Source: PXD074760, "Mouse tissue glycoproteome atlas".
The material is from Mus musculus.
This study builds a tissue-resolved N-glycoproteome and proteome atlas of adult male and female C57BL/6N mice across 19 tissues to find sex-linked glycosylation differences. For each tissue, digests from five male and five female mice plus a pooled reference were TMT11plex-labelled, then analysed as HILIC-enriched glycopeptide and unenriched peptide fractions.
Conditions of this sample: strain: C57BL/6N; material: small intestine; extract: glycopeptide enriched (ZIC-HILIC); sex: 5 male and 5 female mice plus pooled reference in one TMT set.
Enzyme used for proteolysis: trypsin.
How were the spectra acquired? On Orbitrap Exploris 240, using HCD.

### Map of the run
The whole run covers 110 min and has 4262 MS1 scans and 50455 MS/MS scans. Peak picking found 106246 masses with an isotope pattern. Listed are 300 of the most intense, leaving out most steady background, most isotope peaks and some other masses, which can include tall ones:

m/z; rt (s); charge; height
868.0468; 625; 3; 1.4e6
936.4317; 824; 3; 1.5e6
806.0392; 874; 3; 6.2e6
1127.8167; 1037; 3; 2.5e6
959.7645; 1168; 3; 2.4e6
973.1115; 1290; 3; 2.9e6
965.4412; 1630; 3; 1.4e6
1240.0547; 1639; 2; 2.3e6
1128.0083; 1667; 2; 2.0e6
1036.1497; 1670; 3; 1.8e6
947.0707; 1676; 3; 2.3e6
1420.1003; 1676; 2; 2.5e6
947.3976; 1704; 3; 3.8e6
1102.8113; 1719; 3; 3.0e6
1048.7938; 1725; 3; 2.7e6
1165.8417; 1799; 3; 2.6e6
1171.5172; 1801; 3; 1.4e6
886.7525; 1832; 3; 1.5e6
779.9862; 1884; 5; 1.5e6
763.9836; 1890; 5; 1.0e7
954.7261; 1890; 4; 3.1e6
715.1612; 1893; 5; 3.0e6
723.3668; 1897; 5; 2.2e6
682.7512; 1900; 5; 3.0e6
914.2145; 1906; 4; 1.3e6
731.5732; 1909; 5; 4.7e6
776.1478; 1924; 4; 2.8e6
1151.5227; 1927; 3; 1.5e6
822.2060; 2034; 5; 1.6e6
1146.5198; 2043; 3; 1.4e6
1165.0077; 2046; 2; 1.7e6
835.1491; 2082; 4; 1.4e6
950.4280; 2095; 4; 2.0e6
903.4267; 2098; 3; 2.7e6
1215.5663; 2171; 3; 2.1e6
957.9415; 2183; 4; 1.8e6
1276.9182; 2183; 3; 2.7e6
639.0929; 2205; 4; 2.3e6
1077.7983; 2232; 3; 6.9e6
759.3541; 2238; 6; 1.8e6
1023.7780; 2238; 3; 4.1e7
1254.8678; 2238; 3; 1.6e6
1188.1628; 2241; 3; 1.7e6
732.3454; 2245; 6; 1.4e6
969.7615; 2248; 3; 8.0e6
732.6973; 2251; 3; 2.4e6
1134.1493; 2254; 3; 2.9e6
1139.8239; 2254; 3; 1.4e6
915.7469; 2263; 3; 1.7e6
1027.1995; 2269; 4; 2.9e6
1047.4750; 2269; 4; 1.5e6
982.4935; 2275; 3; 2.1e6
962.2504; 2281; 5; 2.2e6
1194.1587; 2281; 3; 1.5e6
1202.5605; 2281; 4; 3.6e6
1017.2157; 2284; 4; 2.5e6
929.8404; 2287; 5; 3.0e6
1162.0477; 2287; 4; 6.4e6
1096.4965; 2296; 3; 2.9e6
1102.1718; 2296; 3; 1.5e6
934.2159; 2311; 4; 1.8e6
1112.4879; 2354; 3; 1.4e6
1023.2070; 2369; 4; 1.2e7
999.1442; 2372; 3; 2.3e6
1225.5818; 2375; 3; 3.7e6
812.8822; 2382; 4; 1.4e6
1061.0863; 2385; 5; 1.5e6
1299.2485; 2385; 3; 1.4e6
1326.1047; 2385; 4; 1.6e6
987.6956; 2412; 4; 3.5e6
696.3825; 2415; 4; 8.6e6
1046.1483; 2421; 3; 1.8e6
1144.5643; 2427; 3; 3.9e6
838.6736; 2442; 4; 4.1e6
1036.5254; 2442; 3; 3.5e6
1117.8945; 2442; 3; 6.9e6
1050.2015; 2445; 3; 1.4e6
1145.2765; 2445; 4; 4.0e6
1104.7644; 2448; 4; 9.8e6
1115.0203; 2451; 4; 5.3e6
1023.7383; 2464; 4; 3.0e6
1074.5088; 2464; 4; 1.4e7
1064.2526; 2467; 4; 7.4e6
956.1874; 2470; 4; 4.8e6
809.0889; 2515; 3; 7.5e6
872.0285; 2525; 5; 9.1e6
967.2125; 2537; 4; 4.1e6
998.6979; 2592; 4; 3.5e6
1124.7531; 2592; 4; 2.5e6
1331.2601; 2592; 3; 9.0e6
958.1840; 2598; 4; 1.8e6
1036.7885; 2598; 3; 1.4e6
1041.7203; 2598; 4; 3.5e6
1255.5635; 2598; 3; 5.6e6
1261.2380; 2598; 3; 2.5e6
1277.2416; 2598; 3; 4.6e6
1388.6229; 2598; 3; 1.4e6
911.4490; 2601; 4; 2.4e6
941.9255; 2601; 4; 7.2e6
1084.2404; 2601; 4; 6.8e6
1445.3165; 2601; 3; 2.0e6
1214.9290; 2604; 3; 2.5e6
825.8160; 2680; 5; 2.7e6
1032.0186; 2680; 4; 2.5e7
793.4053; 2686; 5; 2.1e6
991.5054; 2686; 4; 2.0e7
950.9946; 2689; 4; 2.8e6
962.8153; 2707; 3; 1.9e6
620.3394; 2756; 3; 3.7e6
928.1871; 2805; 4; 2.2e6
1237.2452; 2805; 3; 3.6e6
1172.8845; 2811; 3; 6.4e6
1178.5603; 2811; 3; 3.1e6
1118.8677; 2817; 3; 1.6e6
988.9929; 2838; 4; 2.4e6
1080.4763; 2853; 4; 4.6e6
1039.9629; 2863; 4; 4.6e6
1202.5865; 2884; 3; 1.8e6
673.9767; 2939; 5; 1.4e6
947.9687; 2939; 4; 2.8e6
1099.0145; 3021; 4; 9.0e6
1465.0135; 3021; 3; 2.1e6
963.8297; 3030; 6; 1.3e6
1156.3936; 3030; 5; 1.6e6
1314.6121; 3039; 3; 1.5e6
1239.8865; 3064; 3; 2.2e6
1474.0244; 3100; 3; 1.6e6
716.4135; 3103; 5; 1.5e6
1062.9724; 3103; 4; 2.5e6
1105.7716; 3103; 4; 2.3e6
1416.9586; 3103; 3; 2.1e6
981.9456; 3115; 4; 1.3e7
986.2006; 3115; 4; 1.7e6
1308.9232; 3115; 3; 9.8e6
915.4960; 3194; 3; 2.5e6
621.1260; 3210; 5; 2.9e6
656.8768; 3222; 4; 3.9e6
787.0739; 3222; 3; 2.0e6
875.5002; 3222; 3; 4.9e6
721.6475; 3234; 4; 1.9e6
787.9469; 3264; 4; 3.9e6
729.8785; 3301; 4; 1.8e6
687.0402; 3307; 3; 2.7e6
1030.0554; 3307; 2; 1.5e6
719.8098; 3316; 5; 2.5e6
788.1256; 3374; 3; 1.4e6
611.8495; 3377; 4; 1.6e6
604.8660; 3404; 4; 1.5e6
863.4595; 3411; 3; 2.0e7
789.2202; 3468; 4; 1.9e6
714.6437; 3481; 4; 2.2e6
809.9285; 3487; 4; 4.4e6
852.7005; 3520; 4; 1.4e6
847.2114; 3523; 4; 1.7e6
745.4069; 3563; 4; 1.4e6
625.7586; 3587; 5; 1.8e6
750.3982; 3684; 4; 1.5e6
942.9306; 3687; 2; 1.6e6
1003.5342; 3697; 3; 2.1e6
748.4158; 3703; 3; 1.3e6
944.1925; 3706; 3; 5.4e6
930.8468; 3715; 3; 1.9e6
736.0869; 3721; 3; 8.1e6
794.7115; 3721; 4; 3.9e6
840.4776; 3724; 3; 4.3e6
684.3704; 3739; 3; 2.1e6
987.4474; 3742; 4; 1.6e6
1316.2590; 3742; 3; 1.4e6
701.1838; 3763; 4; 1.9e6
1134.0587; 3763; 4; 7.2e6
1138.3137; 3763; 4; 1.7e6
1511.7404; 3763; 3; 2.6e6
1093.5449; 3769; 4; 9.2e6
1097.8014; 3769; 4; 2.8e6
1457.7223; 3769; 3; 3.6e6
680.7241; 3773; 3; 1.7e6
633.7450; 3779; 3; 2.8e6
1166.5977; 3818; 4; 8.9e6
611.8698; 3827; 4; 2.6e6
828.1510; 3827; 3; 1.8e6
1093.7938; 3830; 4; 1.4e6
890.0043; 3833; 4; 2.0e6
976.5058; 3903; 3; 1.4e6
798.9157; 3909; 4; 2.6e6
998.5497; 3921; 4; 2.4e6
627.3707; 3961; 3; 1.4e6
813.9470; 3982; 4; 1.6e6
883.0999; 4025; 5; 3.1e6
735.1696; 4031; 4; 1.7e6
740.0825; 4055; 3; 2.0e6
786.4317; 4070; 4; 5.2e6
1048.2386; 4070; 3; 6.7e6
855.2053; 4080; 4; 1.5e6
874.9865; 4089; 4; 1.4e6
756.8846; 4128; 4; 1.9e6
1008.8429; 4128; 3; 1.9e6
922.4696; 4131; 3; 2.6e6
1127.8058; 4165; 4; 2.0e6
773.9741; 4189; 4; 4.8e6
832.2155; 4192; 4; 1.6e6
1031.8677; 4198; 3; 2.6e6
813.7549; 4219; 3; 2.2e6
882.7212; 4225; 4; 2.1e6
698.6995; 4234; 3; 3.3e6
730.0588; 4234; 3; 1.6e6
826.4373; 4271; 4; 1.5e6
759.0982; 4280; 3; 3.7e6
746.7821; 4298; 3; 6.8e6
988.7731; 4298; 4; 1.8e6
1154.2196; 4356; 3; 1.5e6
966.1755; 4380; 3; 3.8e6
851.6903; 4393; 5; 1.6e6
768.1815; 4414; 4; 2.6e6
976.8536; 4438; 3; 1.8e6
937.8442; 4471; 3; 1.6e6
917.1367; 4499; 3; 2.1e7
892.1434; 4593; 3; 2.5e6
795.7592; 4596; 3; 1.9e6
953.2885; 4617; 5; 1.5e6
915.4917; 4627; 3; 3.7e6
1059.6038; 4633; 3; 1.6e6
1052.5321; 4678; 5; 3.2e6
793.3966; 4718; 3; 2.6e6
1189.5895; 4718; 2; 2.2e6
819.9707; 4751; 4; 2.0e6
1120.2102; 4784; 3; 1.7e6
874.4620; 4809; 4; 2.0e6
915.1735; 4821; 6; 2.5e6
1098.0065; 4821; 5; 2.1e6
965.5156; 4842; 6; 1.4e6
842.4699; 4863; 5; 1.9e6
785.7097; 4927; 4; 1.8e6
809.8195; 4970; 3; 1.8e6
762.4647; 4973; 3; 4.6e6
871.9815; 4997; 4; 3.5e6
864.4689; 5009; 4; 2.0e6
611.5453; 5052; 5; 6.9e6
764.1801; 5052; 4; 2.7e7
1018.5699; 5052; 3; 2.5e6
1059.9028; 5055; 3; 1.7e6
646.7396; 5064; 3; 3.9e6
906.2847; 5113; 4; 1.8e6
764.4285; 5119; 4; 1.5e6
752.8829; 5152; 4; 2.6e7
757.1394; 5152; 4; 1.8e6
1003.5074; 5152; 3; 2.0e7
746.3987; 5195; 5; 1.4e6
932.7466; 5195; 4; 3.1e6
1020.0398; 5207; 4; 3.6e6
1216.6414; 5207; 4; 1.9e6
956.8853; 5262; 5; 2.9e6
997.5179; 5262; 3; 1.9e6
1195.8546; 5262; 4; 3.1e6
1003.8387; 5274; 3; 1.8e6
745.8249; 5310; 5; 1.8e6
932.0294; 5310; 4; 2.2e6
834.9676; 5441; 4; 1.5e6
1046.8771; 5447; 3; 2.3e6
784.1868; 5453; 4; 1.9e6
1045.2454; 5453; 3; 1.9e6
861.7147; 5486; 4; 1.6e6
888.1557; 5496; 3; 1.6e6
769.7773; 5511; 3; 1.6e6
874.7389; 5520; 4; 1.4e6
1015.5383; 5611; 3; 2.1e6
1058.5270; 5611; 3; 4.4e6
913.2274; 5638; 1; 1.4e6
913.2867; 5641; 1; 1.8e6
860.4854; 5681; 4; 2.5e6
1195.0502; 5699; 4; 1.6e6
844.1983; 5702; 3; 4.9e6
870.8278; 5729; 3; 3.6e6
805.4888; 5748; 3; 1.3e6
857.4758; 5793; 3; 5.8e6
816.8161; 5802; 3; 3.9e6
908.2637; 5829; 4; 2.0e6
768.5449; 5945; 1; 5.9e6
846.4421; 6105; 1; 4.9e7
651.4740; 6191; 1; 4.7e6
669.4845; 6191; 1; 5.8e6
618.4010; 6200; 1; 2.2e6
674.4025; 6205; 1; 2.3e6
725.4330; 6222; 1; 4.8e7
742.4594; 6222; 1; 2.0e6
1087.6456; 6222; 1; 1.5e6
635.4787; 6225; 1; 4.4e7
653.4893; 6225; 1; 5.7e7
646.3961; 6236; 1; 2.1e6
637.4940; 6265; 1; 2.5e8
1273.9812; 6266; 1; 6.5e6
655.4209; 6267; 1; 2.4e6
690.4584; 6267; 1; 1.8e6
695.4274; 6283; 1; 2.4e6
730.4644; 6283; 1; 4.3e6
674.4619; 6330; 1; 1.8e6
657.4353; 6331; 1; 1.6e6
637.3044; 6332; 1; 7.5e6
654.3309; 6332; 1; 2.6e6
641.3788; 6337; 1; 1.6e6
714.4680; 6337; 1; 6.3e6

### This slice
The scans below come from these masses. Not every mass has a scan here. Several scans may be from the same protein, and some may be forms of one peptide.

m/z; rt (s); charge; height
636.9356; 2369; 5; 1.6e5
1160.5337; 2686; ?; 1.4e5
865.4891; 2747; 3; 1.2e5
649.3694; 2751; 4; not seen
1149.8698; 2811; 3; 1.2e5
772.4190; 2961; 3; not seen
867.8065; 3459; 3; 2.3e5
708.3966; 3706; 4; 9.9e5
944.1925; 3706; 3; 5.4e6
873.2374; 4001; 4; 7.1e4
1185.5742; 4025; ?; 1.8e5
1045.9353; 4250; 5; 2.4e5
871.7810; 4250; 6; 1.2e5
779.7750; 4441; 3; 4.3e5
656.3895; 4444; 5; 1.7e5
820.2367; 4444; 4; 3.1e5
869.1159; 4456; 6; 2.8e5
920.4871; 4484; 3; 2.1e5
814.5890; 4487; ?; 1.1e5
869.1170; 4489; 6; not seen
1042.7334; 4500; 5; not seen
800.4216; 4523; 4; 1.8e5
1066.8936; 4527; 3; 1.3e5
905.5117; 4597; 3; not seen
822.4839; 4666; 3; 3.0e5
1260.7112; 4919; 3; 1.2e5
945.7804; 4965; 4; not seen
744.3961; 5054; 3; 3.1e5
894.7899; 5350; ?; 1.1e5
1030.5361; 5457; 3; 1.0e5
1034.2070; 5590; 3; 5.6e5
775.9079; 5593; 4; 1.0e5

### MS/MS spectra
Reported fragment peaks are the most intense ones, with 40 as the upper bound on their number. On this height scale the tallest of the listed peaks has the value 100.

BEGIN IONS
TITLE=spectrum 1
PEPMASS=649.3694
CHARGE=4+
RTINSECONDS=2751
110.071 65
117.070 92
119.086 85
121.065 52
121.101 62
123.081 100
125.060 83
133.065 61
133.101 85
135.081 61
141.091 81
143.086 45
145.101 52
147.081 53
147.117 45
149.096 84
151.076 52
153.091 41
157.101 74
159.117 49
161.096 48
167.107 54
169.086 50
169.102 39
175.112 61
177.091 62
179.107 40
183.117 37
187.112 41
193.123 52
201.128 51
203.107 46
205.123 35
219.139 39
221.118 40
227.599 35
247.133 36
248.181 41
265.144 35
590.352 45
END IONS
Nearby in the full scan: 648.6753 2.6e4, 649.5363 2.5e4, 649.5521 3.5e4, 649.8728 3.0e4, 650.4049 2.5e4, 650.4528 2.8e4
Peak identities:
ion	m/z
b4	590.352
Ranked matches:
1. (tmt)-AAAFEDQENETVVVK(tmt)EK(tmt), probability 0.60
2. another sequence or form, probability 0.40

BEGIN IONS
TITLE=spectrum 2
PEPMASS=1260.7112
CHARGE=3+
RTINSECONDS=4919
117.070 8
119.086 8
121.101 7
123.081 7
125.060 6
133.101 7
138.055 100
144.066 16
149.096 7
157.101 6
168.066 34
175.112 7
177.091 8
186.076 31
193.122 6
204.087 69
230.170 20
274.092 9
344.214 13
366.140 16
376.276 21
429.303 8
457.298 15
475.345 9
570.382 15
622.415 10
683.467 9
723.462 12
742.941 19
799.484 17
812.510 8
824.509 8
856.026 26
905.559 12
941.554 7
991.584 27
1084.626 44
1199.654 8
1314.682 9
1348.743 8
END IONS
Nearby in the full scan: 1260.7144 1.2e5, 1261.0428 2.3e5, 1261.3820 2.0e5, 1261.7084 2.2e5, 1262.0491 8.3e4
Peak identities:
ion	m/z
y1	376.276
y2	475.345
y3	622.415
y4	723.462
y5	824.509
y7	1084.626
y8	1199.654
y9	1314.682
b1	344.214
b2	457.298
b3	570.382
b4	683.467
b5	812.510
b6	941.554
b9^2	742.941
b10^2	799.484
b11^2	856.026
b12^2	905.559
b14^2	991.584
b21^2	1348.743
a2	429.303
whole tag	230.170
Ranked matches:
1. (tmt)-NIILEEGK(tmt)EILVGDVGQTVDDPYTTFVK(tmt), probability 0.99

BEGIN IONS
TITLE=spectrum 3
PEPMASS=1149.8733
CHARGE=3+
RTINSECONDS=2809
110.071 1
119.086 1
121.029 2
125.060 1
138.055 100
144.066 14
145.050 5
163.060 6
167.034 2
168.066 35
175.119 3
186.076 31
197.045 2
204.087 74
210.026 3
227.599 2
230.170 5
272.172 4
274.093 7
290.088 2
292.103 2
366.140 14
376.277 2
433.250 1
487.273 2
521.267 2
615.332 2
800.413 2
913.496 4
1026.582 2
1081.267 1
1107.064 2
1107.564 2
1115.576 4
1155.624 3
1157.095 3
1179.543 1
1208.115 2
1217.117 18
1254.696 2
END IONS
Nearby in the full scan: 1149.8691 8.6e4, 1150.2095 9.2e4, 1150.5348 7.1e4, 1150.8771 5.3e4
Peak identities:
ion	m/z
y1	175.119
b2	487.273
b3	615.332
b5	800.413
b6	913.496
b7	1026.582
b8	1155.624
b9	1254.696
HexNAc fragment oxonium	138.055
HexNAc fragment oxonium	144.066
HexNAc-2H2O oxonium	168.066
HexNAc-H2O oxonium	186.076
HexNAc oxonium	204.087
HexHexNAc oxonium	366.140
Y0^2	1115.576
Y1^2	1217.117
whole tag	230.170
Ranked matches:
1. (tmt)-EQQGQLLEVGWNNTASAR with an N-glycan of about 1216 Da, composition not settled, taking the precursor as the M+1 isotope peak, probability 0.90

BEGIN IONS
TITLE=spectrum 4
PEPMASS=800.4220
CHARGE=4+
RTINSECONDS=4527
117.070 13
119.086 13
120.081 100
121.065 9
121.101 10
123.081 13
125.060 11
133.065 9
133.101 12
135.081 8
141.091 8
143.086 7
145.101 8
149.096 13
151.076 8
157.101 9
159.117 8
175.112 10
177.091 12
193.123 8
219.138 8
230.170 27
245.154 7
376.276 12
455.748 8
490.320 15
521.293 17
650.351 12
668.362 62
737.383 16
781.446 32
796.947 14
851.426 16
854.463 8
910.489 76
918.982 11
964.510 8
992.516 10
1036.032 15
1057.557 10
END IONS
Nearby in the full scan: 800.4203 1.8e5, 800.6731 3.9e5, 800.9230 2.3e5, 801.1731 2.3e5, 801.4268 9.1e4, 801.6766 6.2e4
Peak identities:
ion	m/z
y1	376.276
y2	490.320
y3	650.351
y4	737.383
y5	851.426
y6	964.510
y10^2	796.947
y11^2	854.463
y12^2	918.982
y13^2	992.516
y14^2	1036.032
b3	521.293
b4	668.362
b5	781.446
b6	910.489
b7	1057.557
immonium F	120.081
whole tag	230.170
Ranked matches:
1. (tmt)-GYAFIEFASFEDAK(tmt)EALNSC(cam)NK(tmt), probability 0.99

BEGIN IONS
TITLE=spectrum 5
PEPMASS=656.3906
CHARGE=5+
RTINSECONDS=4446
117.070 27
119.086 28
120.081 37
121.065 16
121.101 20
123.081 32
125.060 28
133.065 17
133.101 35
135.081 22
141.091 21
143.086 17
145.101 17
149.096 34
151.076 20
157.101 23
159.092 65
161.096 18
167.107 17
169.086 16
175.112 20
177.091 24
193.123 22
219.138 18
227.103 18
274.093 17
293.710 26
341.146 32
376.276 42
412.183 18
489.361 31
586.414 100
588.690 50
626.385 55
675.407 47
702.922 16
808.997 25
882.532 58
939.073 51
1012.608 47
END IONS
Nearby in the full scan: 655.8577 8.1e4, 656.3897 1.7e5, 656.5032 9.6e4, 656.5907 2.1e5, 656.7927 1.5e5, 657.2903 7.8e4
Peak identities:
ion	m/z
y1	376.276
y2	489.361
y3	586.414
y3^2	293.710
b6^2	702.922
b8^2	808.997
b9^2	882.532
b9^3	588.690
b10^2	939.073
b10^3	626.385
b11^2	1012.608
b11^3	675.407
internal-PE	227.103
internal-PEN	341.146
internal-APEN	412.183
immonium F	120.081
immonium W	159.092
Ranked matches:
1. (tmt)-ESK(tmt)K(tmt)EDLVFIFWAPENAPLK(tmt), probability 0.90

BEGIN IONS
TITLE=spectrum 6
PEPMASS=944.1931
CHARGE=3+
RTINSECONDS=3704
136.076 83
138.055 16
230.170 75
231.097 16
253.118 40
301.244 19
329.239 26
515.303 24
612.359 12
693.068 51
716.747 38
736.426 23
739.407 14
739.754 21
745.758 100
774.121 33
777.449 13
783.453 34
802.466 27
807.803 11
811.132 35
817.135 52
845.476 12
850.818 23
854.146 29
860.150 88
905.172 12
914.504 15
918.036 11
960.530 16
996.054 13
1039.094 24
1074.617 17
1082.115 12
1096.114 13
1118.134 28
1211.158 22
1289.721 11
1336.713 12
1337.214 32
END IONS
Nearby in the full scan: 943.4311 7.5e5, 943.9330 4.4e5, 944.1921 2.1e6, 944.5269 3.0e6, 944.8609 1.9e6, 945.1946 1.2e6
Peak identities:
ion	m/z
y2	253.118
b1	329.239
b3	515.303
b10^2	739.407
b11^2	918.036
b13^2	1039.094
b14^2	1074.617
b15^2	1118.134
b18^2	1289.721
y10-NH3	1336.713
a1	301.244
immonium Y	136.076
whole tag	230.170
Ranked matches:
1. (tmt)-VGEFSGANK(tmt)EK(tmt)LEASITEYA, probability 0.90

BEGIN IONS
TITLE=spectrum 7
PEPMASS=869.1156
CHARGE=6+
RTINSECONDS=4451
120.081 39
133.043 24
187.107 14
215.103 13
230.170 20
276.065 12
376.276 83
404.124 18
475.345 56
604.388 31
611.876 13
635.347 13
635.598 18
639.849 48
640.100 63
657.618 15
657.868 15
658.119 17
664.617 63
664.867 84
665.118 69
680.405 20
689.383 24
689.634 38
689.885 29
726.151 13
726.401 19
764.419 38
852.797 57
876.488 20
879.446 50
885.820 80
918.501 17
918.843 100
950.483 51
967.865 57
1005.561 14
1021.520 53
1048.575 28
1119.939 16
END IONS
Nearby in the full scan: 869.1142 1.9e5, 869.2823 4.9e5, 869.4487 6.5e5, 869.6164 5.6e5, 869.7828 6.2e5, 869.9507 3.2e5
Peak identities:
ion	m/z
y1	376.276
y2	475.345
y3	604.388
y4	764.419
y5	879.446
y6	950.483
y7	1021.520
b6^2	611.876
b7^2	680.405
b15^3	852.797
b16^3	885.820
b17^3	918.843
b18^3	967.865
b19^3	1005.561
b20^3	1048.575
b22^3	1119.939
internal-VD-CO	187.107
internal-VD	215.103
internal-C(cam)D	276.065
internal-DC(cam)Q	404.124
immonium F	120.081
immonium C(cam)	133.043
whole tag	230.170
Ranked matches:
1. (tmt)-MIK(tmt)PFFHSLC(cam)DK(tmt)YSNVVFLEVDVDDC(cam)QDVAADC(cam)EVK(tmt), probability 0.90

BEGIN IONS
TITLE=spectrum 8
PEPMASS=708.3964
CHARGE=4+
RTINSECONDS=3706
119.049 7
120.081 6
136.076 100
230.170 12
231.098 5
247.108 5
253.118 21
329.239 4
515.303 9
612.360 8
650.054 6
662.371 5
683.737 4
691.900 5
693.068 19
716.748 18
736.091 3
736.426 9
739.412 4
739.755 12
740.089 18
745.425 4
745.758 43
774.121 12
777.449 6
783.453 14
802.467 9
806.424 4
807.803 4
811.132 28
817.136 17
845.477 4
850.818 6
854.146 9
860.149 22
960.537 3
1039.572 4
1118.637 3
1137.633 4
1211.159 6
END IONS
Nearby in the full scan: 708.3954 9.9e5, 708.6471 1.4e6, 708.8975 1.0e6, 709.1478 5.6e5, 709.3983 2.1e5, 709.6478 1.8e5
The same neutral mass as scan 6, at another charge and at about the same time. Recurring here: scan 6's b1, b3, b10^2 and y2.
Peak identities:
ion	m/z
y2	253.118
b1	329.239
b3	515.303
b4	662.371
b6	806.424
b10^2	739.412
b11^3	612.360
b12^3	650.054
b13^3	693.068
b14^3	716.748
b15^3	745.758
b16^3	783.453
b17^3	817.136
b18^3	860.149
internal-TE	231.098
immonium F	120.081
immonium Y	136.076
whole tag	230.170
Ranked matches:
1. (tmt)-VGEFSGANK(tmt)EK(tmt)LEASITEYA, probability 0.99

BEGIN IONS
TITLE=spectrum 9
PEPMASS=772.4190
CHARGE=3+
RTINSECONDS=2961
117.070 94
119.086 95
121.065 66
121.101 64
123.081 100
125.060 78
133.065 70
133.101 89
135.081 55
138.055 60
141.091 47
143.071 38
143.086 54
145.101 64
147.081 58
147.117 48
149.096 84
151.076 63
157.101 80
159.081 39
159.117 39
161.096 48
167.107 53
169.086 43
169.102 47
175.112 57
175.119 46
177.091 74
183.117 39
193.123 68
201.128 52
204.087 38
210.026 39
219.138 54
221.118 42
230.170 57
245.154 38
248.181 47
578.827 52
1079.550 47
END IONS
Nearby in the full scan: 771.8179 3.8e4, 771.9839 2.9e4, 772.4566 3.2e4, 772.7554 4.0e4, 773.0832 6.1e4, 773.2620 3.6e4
Peak identities:
ion	m/z
y1	175.119
y10^2	578.827
whole tag	230.170
Ranked matches:
1. (tmt)-AQSELSGAADEAARAEIQIR, probability 0.60
2. (tmt)-EFRQLANSSK(tmt)YC(cam)TPR, probability 0.05
3. another sequence or form, probability 0.35
More than one peptide fits the precursor and some of the fragments.

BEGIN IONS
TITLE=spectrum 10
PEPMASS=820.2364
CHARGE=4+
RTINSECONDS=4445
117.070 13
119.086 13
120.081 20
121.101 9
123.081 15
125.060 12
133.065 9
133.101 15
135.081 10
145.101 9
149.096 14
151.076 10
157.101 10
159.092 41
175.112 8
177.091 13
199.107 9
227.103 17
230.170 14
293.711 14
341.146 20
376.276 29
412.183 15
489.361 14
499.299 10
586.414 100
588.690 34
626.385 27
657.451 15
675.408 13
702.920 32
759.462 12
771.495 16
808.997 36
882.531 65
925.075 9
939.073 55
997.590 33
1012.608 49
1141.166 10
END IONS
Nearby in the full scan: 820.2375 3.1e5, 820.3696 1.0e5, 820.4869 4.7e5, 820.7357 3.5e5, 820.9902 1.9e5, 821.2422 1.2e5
The same neutral mass as scan 5, at another charge and at about the same time. Recurring here: scan 5's b10^2, b10^3, b11^2, b11^3, y1, y2, y3 and y3^2.
Peak identities:
ion	m/z
y1	376.276
y2	489.361
y3	586.414
y3^2	293.711
y4	657.451
y5	771.495
y7	997.590
y7^2	499.299
b6^2	702.920
b7^2	759.462
b8^2	808.997
b9^2	882.531
b9^3	588.690
b10^2	939.073
b10^3	626.385
b11^2	1012.608
b11^3	675.408
b13^2	1141.166
internal-PE-CO	199.107
internal-PE	227.103
internal-PEN	341.146
internal-APEN	412.183
immonium F	120.081
immonium W	159.092
whole tag	230.170
Ranked matches:
1. (tmt)-ESK(tmt)K(tmt)EDLVFIFWAPENAPLK(tmt), probability 0.99

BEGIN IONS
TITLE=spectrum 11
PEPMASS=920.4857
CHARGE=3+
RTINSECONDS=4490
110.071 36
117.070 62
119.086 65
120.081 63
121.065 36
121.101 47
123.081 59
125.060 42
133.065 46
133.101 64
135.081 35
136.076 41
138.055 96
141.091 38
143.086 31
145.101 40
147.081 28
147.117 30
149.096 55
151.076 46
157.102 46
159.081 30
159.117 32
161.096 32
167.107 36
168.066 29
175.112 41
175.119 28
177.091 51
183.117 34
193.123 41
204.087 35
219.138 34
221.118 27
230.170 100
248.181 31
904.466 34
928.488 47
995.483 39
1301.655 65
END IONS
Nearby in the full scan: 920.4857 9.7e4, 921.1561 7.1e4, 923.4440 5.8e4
Peak identities:
ion	m/z
y1	175.119
y8	995.483
y14^2	928.488
b6	904.466
whole tag	230.170
Ranked matches:
1. (tmt)-TIMVDDSK(tmt)TVTDMLMTIC(cam)AR, probability 0.60
2. another sequence or form, probability 0.40

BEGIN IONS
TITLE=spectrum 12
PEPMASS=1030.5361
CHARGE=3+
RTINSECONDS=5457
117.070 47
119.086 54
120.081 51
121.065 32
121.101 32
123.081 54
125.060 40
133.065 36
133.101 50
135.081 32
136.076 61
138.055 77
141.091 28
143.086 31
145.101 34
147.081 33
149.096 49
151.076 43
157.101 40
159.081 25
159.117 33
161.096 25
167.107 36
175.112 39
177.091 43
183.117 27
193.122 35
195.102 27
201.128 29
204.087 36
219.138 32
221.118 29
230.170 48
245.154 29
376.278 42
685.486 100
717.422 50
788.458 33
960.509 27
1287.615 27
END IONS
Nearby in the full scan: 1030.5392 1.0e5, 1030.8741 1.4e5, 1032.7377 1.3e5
Peak identities:
ion	m/z
y1	376.278
y4	685.486
b5	717.422
b6	788.458
b8	960.509
b11-H2O	1287.615
immonium F	120.081
immonium Y	136.076
whole tag	230.170
Ranked matches:
1. (tmt)-TVGMVAGDEESYEVFADLFDPVIK(tmt), probability 0.60
2. another sequence or form, probability 0.40

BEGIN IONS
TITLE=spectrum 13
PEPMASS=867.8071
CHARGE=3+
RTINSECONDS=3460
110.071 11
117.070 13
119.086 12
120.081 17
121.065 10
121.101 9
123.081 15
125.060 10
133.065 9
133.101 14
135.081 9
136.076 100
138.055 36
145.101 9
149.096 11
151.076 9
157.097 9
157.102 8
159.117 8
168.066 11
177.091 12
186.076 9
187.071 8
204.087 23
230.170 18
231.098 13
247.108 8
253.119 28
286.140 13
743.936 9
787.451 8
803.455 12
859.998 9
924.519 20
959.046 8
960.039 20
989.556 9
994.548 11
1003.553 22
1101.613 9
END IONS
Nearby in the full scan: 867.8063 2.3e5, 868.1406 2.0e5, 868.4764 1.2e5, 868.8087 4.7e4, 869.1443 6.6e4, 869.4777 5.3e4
Relative to scan 6, this peptide measures about 229.16 Da lighter. Recurring here: that scan's y2. Shifted by that mass, divided by the ion's charge: that scan's b3 to 286.140, b11^2 to 803.455, b13^2 to 924.519, b14^2 to 960.039, b15^2 to 1003.553.
Peak identities:
ion	m/z
y2	253.119
b2	157.097
b3	286.140
b11^2	803.455
b12^2	859.998
b13^2	924.519
b14^2	960.039
b15^2	1003.553
b15-H2O^2	994.548
b17-H2O^2	1101.613
internal-GE	187.071
internal-TE	231.098
immonium F	120.081
immonium Y	136.076
whole tag	230.170
Ranked matches:
1. VGEFSGANK(tmt)EK(tmt)LEASITEYA, probability 0.90

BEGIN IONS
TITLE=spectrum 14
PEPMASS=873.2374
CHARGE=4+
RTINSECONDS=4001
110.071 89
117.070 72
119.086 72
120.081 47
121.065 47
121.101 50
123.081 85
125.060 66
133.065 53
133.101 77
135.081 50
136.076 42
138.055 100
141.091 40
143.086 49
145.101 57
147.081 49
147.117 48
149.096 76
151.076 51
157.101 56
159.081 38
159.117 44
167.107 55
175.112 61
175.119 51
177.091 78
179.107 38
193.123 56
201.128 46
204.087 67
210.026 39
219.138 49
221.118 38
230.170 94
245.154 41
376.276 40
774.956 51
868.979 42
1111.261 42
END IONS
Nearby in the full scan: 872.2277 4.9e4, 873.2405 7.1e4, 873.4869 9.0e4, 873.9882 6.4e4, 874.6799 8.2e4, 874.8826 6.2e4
Peak identities:
ion	m/z
y1	175.119
b10^2	774.956
precursor-NH3^4	868.979
immonium F	120.081
whole tag	230.170
Ranked matches:
1. (tmt)-TLFVK(tmt)GLSEDTTEETLK(tmt)ESFEGSVR, probability 0.60
2. another sequence or form, probability 0.40

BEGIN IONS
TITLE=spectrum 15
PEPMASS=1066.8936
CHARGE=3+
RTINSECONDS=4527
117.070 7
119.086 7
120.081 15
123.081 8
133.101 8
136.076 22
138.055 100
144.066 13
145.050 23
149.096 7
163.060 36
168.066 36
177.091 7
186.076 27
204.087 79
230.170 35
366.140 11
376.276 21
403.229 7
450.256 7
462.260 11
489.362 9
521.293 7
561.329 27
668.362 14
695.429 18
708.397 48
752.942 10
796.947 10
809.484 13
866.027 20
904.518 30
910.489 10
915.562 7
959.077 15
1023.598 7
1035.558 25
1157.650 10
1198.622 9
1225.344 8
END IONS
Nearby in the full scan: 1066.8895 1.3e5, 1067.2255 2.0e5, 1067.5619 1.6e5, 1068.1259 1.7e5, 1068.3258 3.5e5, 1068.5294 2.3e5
Same neutral mass as scan 4, at another charge and at about the same time. The peaks in common include scan 4's b3, b4, b6, y1 and y10^2.
Peak identities:
ion	m/z
y1	376.276
y10^2	796.947
b2	450.256
b3	521.293
b4	668.362
b6	910.489
immonium F	120.081
immonium Y	136.076
whole tag	230.170
Ranked matches:
1. (tmt)-GYAFIEFASFEDAK(tmt)EALNSC(cam)NK(tmt), probability 0.90

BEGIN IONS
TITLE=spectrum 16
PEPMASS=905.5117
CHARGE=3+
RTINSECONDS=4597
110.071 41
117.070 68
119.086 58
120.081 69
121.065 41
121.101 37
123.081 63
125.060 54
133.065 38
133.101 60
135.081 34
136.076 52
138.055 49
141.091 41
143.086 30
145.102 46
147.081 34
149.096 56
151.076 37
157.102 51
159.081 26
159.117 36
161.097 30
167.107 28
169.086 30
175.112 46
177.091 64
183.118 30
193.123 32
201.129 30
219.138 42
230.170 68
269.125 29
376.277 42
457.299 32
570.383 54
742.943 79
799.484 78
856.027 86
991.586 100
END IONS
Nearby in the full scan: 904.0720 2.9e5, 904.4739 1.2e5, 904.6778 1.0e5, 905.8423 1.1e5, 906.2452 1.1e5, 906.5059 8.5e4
Relative to scan 2, this peptide measures about 1065.60 Da lighter. The peaks in common include that scan's b2, b3, b9^2, b10^2, b11^2 and b14^2.
Peak identities:
ion	m/z
b2	457.299
b3	570.383
b9^2	742.943
b10^2	799.484
b11^2	856.027
b14^2	991.586
whole tag	230.170
Ranked matches:
1. (tmt)-NIILEEGK(tmt)EILVGDVGQTVDD, probability 0.75
2. another sequence or form, probability 0.25

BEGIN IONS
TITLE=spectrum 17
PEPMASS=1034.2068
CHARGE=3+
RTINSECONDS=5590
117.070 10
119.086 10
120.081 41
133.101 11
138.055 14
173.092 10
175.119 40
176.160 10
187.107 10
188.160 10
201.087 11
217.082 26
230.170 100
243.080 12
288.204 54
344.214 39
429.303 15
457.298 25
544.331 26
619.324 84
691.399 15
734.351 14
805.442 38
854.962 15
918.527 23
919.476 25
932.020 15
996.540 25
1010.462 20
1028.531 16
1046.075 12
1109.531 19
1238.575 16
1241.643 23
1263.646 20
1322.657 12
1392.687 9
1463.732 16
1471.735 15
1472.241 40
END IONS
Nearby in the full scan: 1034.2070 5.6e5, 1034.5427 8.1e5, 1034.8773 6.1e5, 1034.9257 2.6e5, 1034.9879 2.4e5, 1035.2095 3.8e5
Peak identities:
ion	m/z
y1	175.119
y2	288.204
y5	619.324
y6	734.351
y8	1010.462
y9	1109.531
y10	1238.575
y12^2	854.962
y13^2	919.476
y20^2	1322.657
b1	344.214
b2	457.298
b3	544.331
b4	691.399
b5	805.442
b6	918.527
b9	1263.646
b10	1392.687
b12^2	932.020
b13^2	996.540
b14^2	1046.075
b17^2	1241.643
a2	429.303
precursor-NH3^3	1028.531
immonium F	120.081
whole tag	230.170
Ranked matches:
1. (tmt)-NLSFNITEDELK(tmt)EVFEDAMEIR, probability 0.99

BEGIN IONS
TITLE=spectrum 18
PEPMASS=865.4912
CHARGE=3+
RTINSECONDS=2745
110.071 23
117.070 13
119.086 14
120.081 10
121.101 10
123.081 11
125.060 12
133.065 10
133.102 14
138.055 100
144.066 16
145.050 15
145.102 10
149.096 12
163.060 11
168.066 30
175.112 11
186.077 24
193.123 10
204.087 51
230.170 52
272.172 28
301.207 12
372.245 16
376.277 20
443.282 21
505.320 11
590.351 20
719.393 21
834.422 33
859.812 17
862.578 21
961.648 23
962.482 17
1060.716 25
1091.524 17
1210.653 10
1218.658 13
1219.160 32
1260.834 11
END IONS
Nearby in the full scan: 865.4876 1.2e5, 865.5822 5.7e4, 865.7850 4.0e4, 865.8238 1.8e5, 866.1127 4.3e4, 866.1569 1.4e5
Peak identities:
ion	m/z
y1	376.277
y2	505.320
y3	862.578
y4	961.648
y5	1060.716
y7	1260.834
b1	301.207
b2	372.245
b3	443.282
b4	590.351
b5	719.393
b6	834.422
b7	962.482
b8	1091.524
precursor-NH3^3	859.812
immonium F	120.081
whole tag	230.170
Ranked matches:
1. (tmt)-AAAFEDQENETVVVK(tmt)EK(tmt), probability 0.99

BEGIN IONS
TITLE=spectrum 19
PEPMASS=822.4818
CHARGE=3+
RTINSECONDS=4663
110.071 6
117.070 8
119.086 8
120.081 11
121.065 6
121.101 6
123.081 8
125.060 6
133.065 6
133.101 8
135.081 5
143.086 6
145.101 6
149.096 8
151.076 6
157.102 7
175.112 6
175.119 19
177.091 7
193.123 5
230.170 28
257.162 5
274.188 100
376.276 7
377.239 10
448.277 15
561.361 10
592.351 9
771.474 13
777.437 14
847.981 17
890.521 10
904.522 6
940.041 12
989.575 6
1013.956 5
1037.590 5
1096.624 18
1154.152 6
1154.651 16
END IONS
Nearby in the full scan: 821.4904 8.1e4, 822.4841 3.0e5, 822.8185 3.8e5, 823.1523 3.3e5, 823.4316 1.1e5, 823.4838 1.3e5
Peak identities:
ion	m/z
y1	175.119
y2	274.188
y7	771.474
b1	377.239
b2	448.277
b3	561.361
b5	777.437
b6	890.521
b7	1037.590
b11^2	847.981
b12^2	904.522
b13^2	940.041
b14^2	989.575
b16^2	1096.624
y2-NH3	257.162
immonium F	120.081
whole tag	230.170
Ranked matches:
1. (tmt)-FAISELFAK(tmt)NDLAVVDVR, probability 0.99

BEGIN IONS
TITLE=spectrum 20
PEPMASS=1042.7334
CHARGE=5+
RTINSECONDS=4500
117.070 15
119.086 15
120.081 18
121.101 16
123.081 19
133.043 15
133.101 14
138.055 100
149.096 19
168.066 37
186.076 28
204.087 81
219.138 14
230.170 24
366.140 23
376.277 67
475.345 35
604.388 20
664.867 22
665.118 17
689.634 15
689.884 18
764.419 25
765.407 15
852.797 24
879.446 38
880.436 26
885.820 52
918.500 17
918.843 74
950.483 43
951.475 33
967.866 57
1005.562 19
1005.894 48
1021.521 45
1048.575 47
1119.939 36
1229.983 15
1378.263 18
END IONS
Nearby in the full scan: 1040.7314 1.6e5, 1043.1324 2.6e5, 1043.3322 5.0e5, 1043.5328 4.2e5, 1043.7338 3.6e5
Same neutral mass as scan 7, at another charge. The peaks in common include scan 7's b22^3, y1, y2, y3, y4, y5, y6 and y7.
Peak identities:
ion	m/z
y1	376.277
y2	475.345
y3	604.388
y4	764.419
y5	879.446
y6	950.483
y7	1021.521
b15^3	852.797
b16^3	885.820
b17^3	918.843
b18^3	967.866
b19^3	1005.562
b20^3	1048.575
b22^3	1119.939
immonium F	120.081
immonium C(cam)	133.043
whole tag	230.170
b19^3 isotope	1005.894
Ranked matches:
1. (tmt)-MIK(tmt)PFFHSLC(cam)DK(tmt)YSNVVFLEVDVDDC(cam)QDVAADC(cam)EVK(tmt), probability 0.90

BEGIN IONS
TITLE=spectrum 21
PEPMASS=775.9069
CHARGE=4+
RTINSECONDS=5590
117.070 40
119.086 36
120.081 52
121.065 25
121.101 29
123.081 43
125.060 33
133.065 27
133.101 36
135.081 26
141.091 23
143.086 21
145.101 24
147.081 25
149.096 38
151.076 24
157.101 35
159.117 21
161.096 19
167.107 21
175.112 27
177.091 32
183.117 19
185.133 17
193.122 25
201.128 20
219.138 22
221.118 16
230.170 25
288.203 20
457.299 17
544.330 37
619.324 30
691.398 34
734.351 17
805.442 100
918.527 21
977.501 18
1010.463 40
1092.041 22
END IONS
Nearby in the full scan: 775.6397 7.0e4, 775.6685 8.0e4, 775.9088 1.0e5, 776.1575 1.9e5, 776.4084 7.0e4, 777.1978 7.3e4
Same neutral mass as scan 17, in a different charge state and at about the same time. The peaks in common include that scan's b3, b4, b5, b6, y2, y5, y6 and y8.
Peak identities:
ion	m/z
y2	288.203
y5	619.324
y6	734.351
y8	1010.463
y16^2	1092.041
b2	457.299
b3	544.330
b4	691.398
b5	805.442
b6	918.527
immonium F	120.081
whole tag	230.170
Ranked matches:
1. (tmt)-NLSFNITEDELK(tmt)EVFEDAMEIR, probability 0.90

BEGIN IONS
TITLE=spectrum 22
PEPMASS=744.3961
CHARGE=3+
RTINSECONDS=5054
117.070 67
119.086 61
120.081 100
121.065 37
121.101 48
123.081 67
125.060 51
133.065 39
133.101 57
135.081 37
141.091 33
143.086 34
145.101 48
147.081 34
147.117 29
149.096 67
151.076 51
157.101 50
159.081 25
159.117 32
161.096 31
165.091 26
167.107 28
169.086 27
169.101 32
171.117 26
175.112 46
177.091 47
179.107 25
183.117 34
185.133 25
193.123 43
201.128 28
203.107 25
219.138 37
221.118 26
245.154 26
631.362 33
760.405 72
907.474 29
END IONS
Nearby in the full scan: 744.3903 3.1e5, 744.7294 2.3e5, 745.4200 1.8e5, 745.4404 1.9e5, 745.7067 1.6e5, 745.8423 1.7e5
Peak identities:
ion	m/z
b4	631.362
b5	760.405
b6	907.474
immonium F	120.081
Ranked matches:
1. (tmt)-SSVQEFMTFTSQLIVER, probability 0.60
2. another sequence or form, probability 0.40

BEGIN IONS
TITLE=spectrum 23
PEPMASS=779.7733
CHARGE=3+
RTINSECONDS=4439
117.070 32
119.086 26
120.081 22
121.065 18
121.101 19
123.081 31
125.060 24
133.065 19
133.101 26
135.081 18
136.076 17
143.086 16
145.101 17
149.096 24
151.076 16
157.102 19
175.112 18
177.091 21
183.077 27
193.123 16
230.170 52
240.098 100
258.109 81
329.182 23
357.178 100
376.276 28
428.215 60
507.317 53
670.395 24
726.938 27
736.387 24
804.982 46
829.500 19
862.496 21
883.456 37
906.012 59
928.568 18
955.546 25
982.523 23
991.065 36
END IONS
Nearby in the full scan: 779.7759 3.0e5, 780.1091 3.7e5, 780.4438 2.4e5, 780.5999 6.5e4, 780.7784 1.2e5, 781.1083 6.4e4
Peak identities:
ion	m/z
y1	376.276
y2	507.317
y4	736.387
y5	883.456
y6	982.523
y7^2	670.395
y8^2	726.938
y10^2	804.982
y11^2	862.496
y12^2	906.012
y13^2	955.546
y14^2	991.065
b3	258.109
b4	357.178
b5	428.215
b2-H2O	183.077
b3-H2O	240.098
a4	329.182
immonium F	120.081
whole tag	230.170
Ranked matches:
1. (ac)-ASGVAVSDGVIK(tmt)VFNDMK(tmt), probability 0.99

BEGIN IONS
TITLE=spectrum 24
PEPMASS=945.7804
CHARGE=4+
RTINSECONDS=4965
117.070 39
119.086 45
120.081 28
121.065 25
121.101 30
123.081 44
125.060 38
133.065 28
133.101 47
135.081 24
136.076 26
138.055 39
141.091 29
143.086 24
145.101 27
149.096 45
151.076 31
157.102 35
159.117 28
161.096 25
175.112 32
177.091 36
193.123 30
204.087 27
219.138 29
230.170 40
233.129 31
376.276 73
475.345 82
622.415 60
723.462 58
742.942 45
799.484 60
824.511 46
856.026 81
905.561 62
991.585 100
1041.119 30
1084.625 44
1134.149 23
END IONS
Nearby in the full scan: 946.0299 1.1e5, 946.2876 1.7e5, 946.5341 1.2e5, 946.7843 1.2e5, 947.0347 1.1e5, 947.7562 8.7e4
The same neutral mass as scan 2, in a different charge state. Recurring here: scan 2's b12^2, b14^2, y1, y2, y3, y4, y5 and y7.
Peak identities:
ion	m/z
y1	376.276
y2	475.345
y3	622.415
y4	723.462
y5	824.511
y7	1084.625
b9^2	742.942
b10^2	799.484
b11^2	856.026
b12^2	905.561
b14^2	991.585
b15^2	1041.119
immonium F	120.081
immonium Y	136.076
whole tag	230.170
Ranked matches:
1. (tmt)-NIILEEGK(tmt)EILVGDVGQTVDDPYTTFVK(tmt), probability 0.90

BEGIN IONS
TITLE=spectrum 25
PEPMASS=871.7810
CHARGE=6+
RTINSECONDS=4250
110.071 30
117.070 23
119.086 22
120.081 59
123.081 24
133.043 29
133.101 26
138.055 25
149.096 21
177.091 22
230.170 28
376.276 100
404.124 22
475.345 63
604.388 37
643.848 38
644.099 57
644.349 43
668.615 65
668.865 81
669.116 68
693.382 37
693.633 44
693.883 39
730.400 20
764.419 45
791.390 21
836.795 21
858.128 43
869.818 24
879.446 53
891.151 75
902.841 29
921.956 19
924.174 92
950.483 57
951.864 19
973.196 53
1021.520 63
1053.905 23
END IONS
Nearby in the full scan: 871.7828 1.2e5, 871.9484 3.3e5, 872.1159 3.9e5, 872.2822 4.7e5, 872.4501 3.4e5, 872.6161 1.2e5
Against scan 7, this peptide measures about 15.99 Da heavier. The peaks in common include scan 7's y1, y2, y3, y4, y5, y6 and y7. Shifted by that mass, divided by the ion's charge: that scan's b15^3 to 858.128, b16^3 to 891.151, b17^3 to 924.174, b18^3 to 973.196, b20^3 to 1053.905.
Peak identities:
ion	m/z
y1	376.276
y2	475.345
y3	604.388
y4	764.419
y5	879.446
y6	950.483
y7	1021.520
b15^3	858.128
b16^3	891.151
b17^3	924.174
b18^3	973.196
b20^3	1053.905
internal-DC(cam)Q	404.124
immonium H	110.071
immonium F	120.081
immonium C(cam)	133.043
whole tag	230.170
Ranked matches:
1. (tmt)-M(ox)IK(tmt)PFFHSLC(cam)DK(tmt)YSNVVFLEVDVDDC(cam)QDVAADC(cam)EVK(tmt), probability 0.90

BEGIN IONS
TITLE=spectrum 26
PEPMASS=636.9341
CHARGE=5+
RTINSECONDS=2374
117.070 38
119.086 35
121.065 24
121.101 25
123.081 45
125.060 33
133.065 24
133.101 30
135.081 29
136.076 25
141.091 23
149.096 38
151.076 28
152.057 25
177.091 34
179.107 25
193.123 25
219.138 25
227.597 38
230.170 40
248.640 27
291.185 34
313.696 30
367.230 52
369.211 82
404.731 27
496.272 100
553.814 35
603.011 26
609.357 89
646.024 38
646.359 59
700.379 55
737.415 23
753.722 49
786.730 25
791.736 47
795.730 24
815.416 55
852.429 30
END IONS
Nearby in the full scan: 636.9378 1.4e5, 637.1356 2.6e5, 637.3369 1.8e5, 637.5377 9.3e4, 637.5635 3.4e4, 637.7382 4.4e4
Peak identities:
ion	m/z
y7^2	553.814
y11^3	603.011
y12^3	646.024
y13^3	700.379
y14^3	753.722
y15^3	791.736
y16^3	815.416
b1	367.230
b2	496.272
b2^2	248.640
b3	609.357
b4	737.415
b4^2	369.211
b5^2	404.731
immonium Y	136.076
whole tag	230.170
y12^3 isotope	646.359
Ranked matches:
1. (tmt)-HELQANC(cam)YEEVK(tmt)DRC(cam)TLAEK(tmt), probability 0.99

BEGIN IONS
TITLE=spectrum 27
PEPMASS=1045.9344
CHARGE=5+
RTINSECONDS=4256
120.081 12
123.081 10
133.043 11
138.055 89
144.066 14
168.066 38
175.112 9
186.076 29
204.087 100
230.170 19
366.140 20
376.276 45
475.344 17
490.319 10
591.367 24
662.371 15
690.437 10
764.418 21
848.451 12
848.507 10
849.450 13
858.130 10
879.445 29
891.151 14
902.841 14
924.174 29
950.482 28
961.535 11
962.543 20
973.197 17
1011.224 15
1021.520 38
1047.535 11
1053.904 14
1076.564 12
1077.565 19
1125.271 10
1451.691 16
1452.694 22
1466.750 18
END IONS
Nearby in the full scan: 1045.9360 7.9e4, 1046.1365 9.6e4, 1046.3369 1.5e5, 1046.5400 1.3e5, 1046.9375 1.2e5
Same neutral mass as scan 25, in a different charge state and at about the same time. Shared peaks include that scan's b18^3, b20^3, y1, y2, y4, y5, y6 and y7.
Peak identities:
ion	m/z
y1	376.276
y2	475.344
y4	764.418
y5	879.445
y6	950.482
y7	1021.520
b15^3	858.130
b16^3	891.151
b17^3	924.174
b18^3	973.197
b20^3	1053.904
b22^3	1125.271
immonium F	120.081
immonium C(cam)	133.043
whole tag	230.170
Ranked matches:
1. (tmt)-M(ox)IK(tmt)PFFHSLC(cam)DK(tmt)YSNVVFLEVDVDDC(cam)QDVAADC(cam)EVK(tmt), probability 0.90

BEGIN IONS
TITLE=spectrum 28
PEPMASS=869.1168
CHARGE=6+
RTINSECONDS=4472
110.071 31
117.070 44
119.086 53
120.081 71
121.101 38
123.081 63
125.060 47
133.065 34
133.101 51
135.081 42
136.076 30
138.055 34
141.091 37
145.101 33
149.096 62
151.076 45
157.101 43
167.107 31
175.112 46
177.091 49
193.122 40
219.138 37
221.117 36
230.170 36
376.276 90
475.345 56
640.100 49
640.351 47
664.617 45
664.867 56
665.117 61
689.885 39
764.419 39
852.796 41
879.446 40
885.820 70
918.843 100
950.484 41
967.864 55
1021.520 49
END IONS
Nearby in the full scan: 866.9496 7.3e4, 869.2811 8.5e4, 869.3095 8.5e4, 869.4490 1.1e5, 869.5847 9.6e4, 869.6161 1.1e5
Same precursor as scan 7 and at about the same time. Recurring here: scan 7's b17^3, b18^3, y1, y2, y4, y5, y6 and y7.
Peak identities:
ion	m/z
y1	376.276
y2	475.345
y4	764.419
y5	879.446
y6	950.484
y7	1021.520
b15^3	852.796
b16^3	885.820
b17^3	918.843
b18^3	967.864
immonium H	110.071
immonium F	120.081
immonium Y	136.076
whole tag	230.170
Ranked matches:
1. (tmt)-MIK(tmt)PFFHSLC(cam)DK(tmt)YSNVVFLEVDVDDC(cam)QDVAADC(cam)EVK(tmt), probability 0.90

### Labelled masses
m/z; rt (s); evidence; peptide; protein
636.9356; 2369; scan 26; (tmt)-HELQANC(cam)YEEVK(tmt)DRC(cam)TLAEK(tmt); Cfl1
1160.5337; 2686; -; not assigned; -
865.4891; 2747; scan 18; (tmt)-AAAFEDQENETVVVK(tmt)EK(tmt); Tln1
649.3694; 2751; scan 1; (tmt)-AAAFEDQENETVVVK(tmt)EK(tmt) (uncertain); Tln1, if the peptide is right
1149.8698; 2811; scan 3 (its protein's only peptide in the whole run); (tmt)-EQQGQLLEVGWNNTASAR, glycosylated (about 1216 Da of glycan, composition uncertain), taking the precursor as the M+1 isotope peak; Tspan13 (rests on one peptide)
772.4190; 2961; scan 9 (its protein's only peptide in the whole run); (tmt)-AQSELSGAADEAARAEIQIR (uncertain); Atp5f1d, if the peptide is right (rests on one peptide)
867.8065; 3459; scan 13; VGEFSGANK(tmt)EK(tmt)LEASITEYA; Txn
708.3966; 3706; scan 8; (tmt)-VGEFSGANK(tmt)EK(tmt)LEASITEYA; Txn
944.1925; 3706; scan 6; (tmt)-VGEFSGANK(tmt)EK(tmt)LEASITEYA; Txn
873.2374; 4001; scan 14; (tmt)-TLFVK(tmt)GLSEDTTEETLK(tmt)ESFEGSVR (uncertain); Ncl, if the peptide is right
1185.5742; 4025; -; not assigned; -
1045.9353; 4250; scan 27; (tmt)-M(ox)IK(tmt)PFFHSLC(cam)DK(tmt)YSNVVFLEVDVDDC(cam)QDVAADC(cam)EVK(tmt); Txn
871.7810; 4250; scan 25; (tmt)-M(ox)IK(tmt)PFFHSLC(cam)DK(tmt)YSNVVFLEVDVDDC(cam)QDVAADC(cam)EVK(tmt); Txn
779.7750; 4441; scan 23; (ac)-ASGVAVSDGVIK(tmt)VFNDMK(tmt); Cfl1
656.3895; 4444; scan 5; (tmt)-ESK(tmt)K(tmt)EDLVFIFWAPENAPLK(tmt); Cfl1
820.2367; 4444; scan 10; (tmt)-ESK(tmt)K(tmt)EDLVFIFWAPENAPLK(tmt); Cfl1
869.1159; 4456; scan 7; (tmt)-MIK(tmt)PFFHSLC(cam)DK(tmt)YSNVVFLEVDVDDC(cam)QDVAADC(cam)EVK(tmt); Txn
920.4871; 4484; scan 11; (tmt)-TIMVDDSK(tmt)TVTDMLMTIC(cam)AR (uncertain); Tln1, if the peptide is right
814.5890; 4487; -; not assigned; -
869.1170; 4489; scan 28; (tmt)-MIK(tmt)PFFHSLC(cam)DK(tmt)YSNVVFLEVDVDDC(cam)QDVAADC(cam)EVK(tmt); Txn
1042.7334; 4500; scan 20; (tmt)-MIK(tmt)PFFHSLC(cam)DK(tmt)YSNVVFLEVDVDDC(cam)QDVAADC(cam)EVK(tmt); Txn
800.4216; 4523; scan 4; (tmt)-GYAFIEFASFEDAK(tmt)EALNSC(cam)NK(tmt); Ncl
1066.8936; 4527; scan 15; (tmt)-GYAFIEFASFEDAK(tmt)EALNSC(cam)NK(tmt); Ncl
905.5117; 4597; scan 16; (tmt)-NIILEEGK(tmt)EILVGDVGQTVDD (uncertain); Cfl1, if the peptide is right
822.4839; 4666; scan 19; (tmt)-FAISELFAK(tmt)NDLAVVDVR; Ncl
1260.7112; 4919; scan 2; (tmt)-NIILEEGK(tmt)EILVGDVGQTVDDPYTTFVK(tmt); Cfl1
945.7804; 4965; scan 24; (tmt)-NIILEEGK(tmt)EILVGDVGQTVDDPYTTFVK(tmt); Cfl1
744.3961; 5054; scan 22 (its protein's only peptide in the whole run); (tmt)-SSVQEFMTFTSQLIVER (uncertain); Ykt6, if the peptide is right (rests on one peptide)
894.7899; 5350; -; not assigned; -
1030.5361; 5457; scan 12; (tmt)-TVGMVAGDEESYEVFADLFDPVIK(tmt) (uncertain); Ckmt2, if the peptide is right
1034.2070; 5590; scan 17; (tmt)-NLSFNITEDELK(tmt)EVFEDAMEIR; Ncl
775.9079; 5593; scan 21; (tmt)-NLSFNITEDELK(tmt)EVFEDAMEIR; Ncl

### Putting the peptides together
- Scans 2, 5, 10, 23, 24 and 26: 4 peptides of Cofilin-1 (Cfl1, P18760). These scans cover residues 2-19, 46-73, 93-112 and 133-152 of its 166 residues. Scan 16 may belong here too.
- Scans 4, 15, 17, 19 and 21: 3 peptides of Nucleolin (Ncl, P09405). These scans cover residues 327-344, 401-422 and 525-546 of its 707 residues. Scan 14 may belong here too.
- Scans 6, 7, 8, 13, 20, 25, 27 and 28: 2 peptides of Thioredoxin (Txn, P10639). These scans cover residues 37-72 and 86-105 of its 105 residues.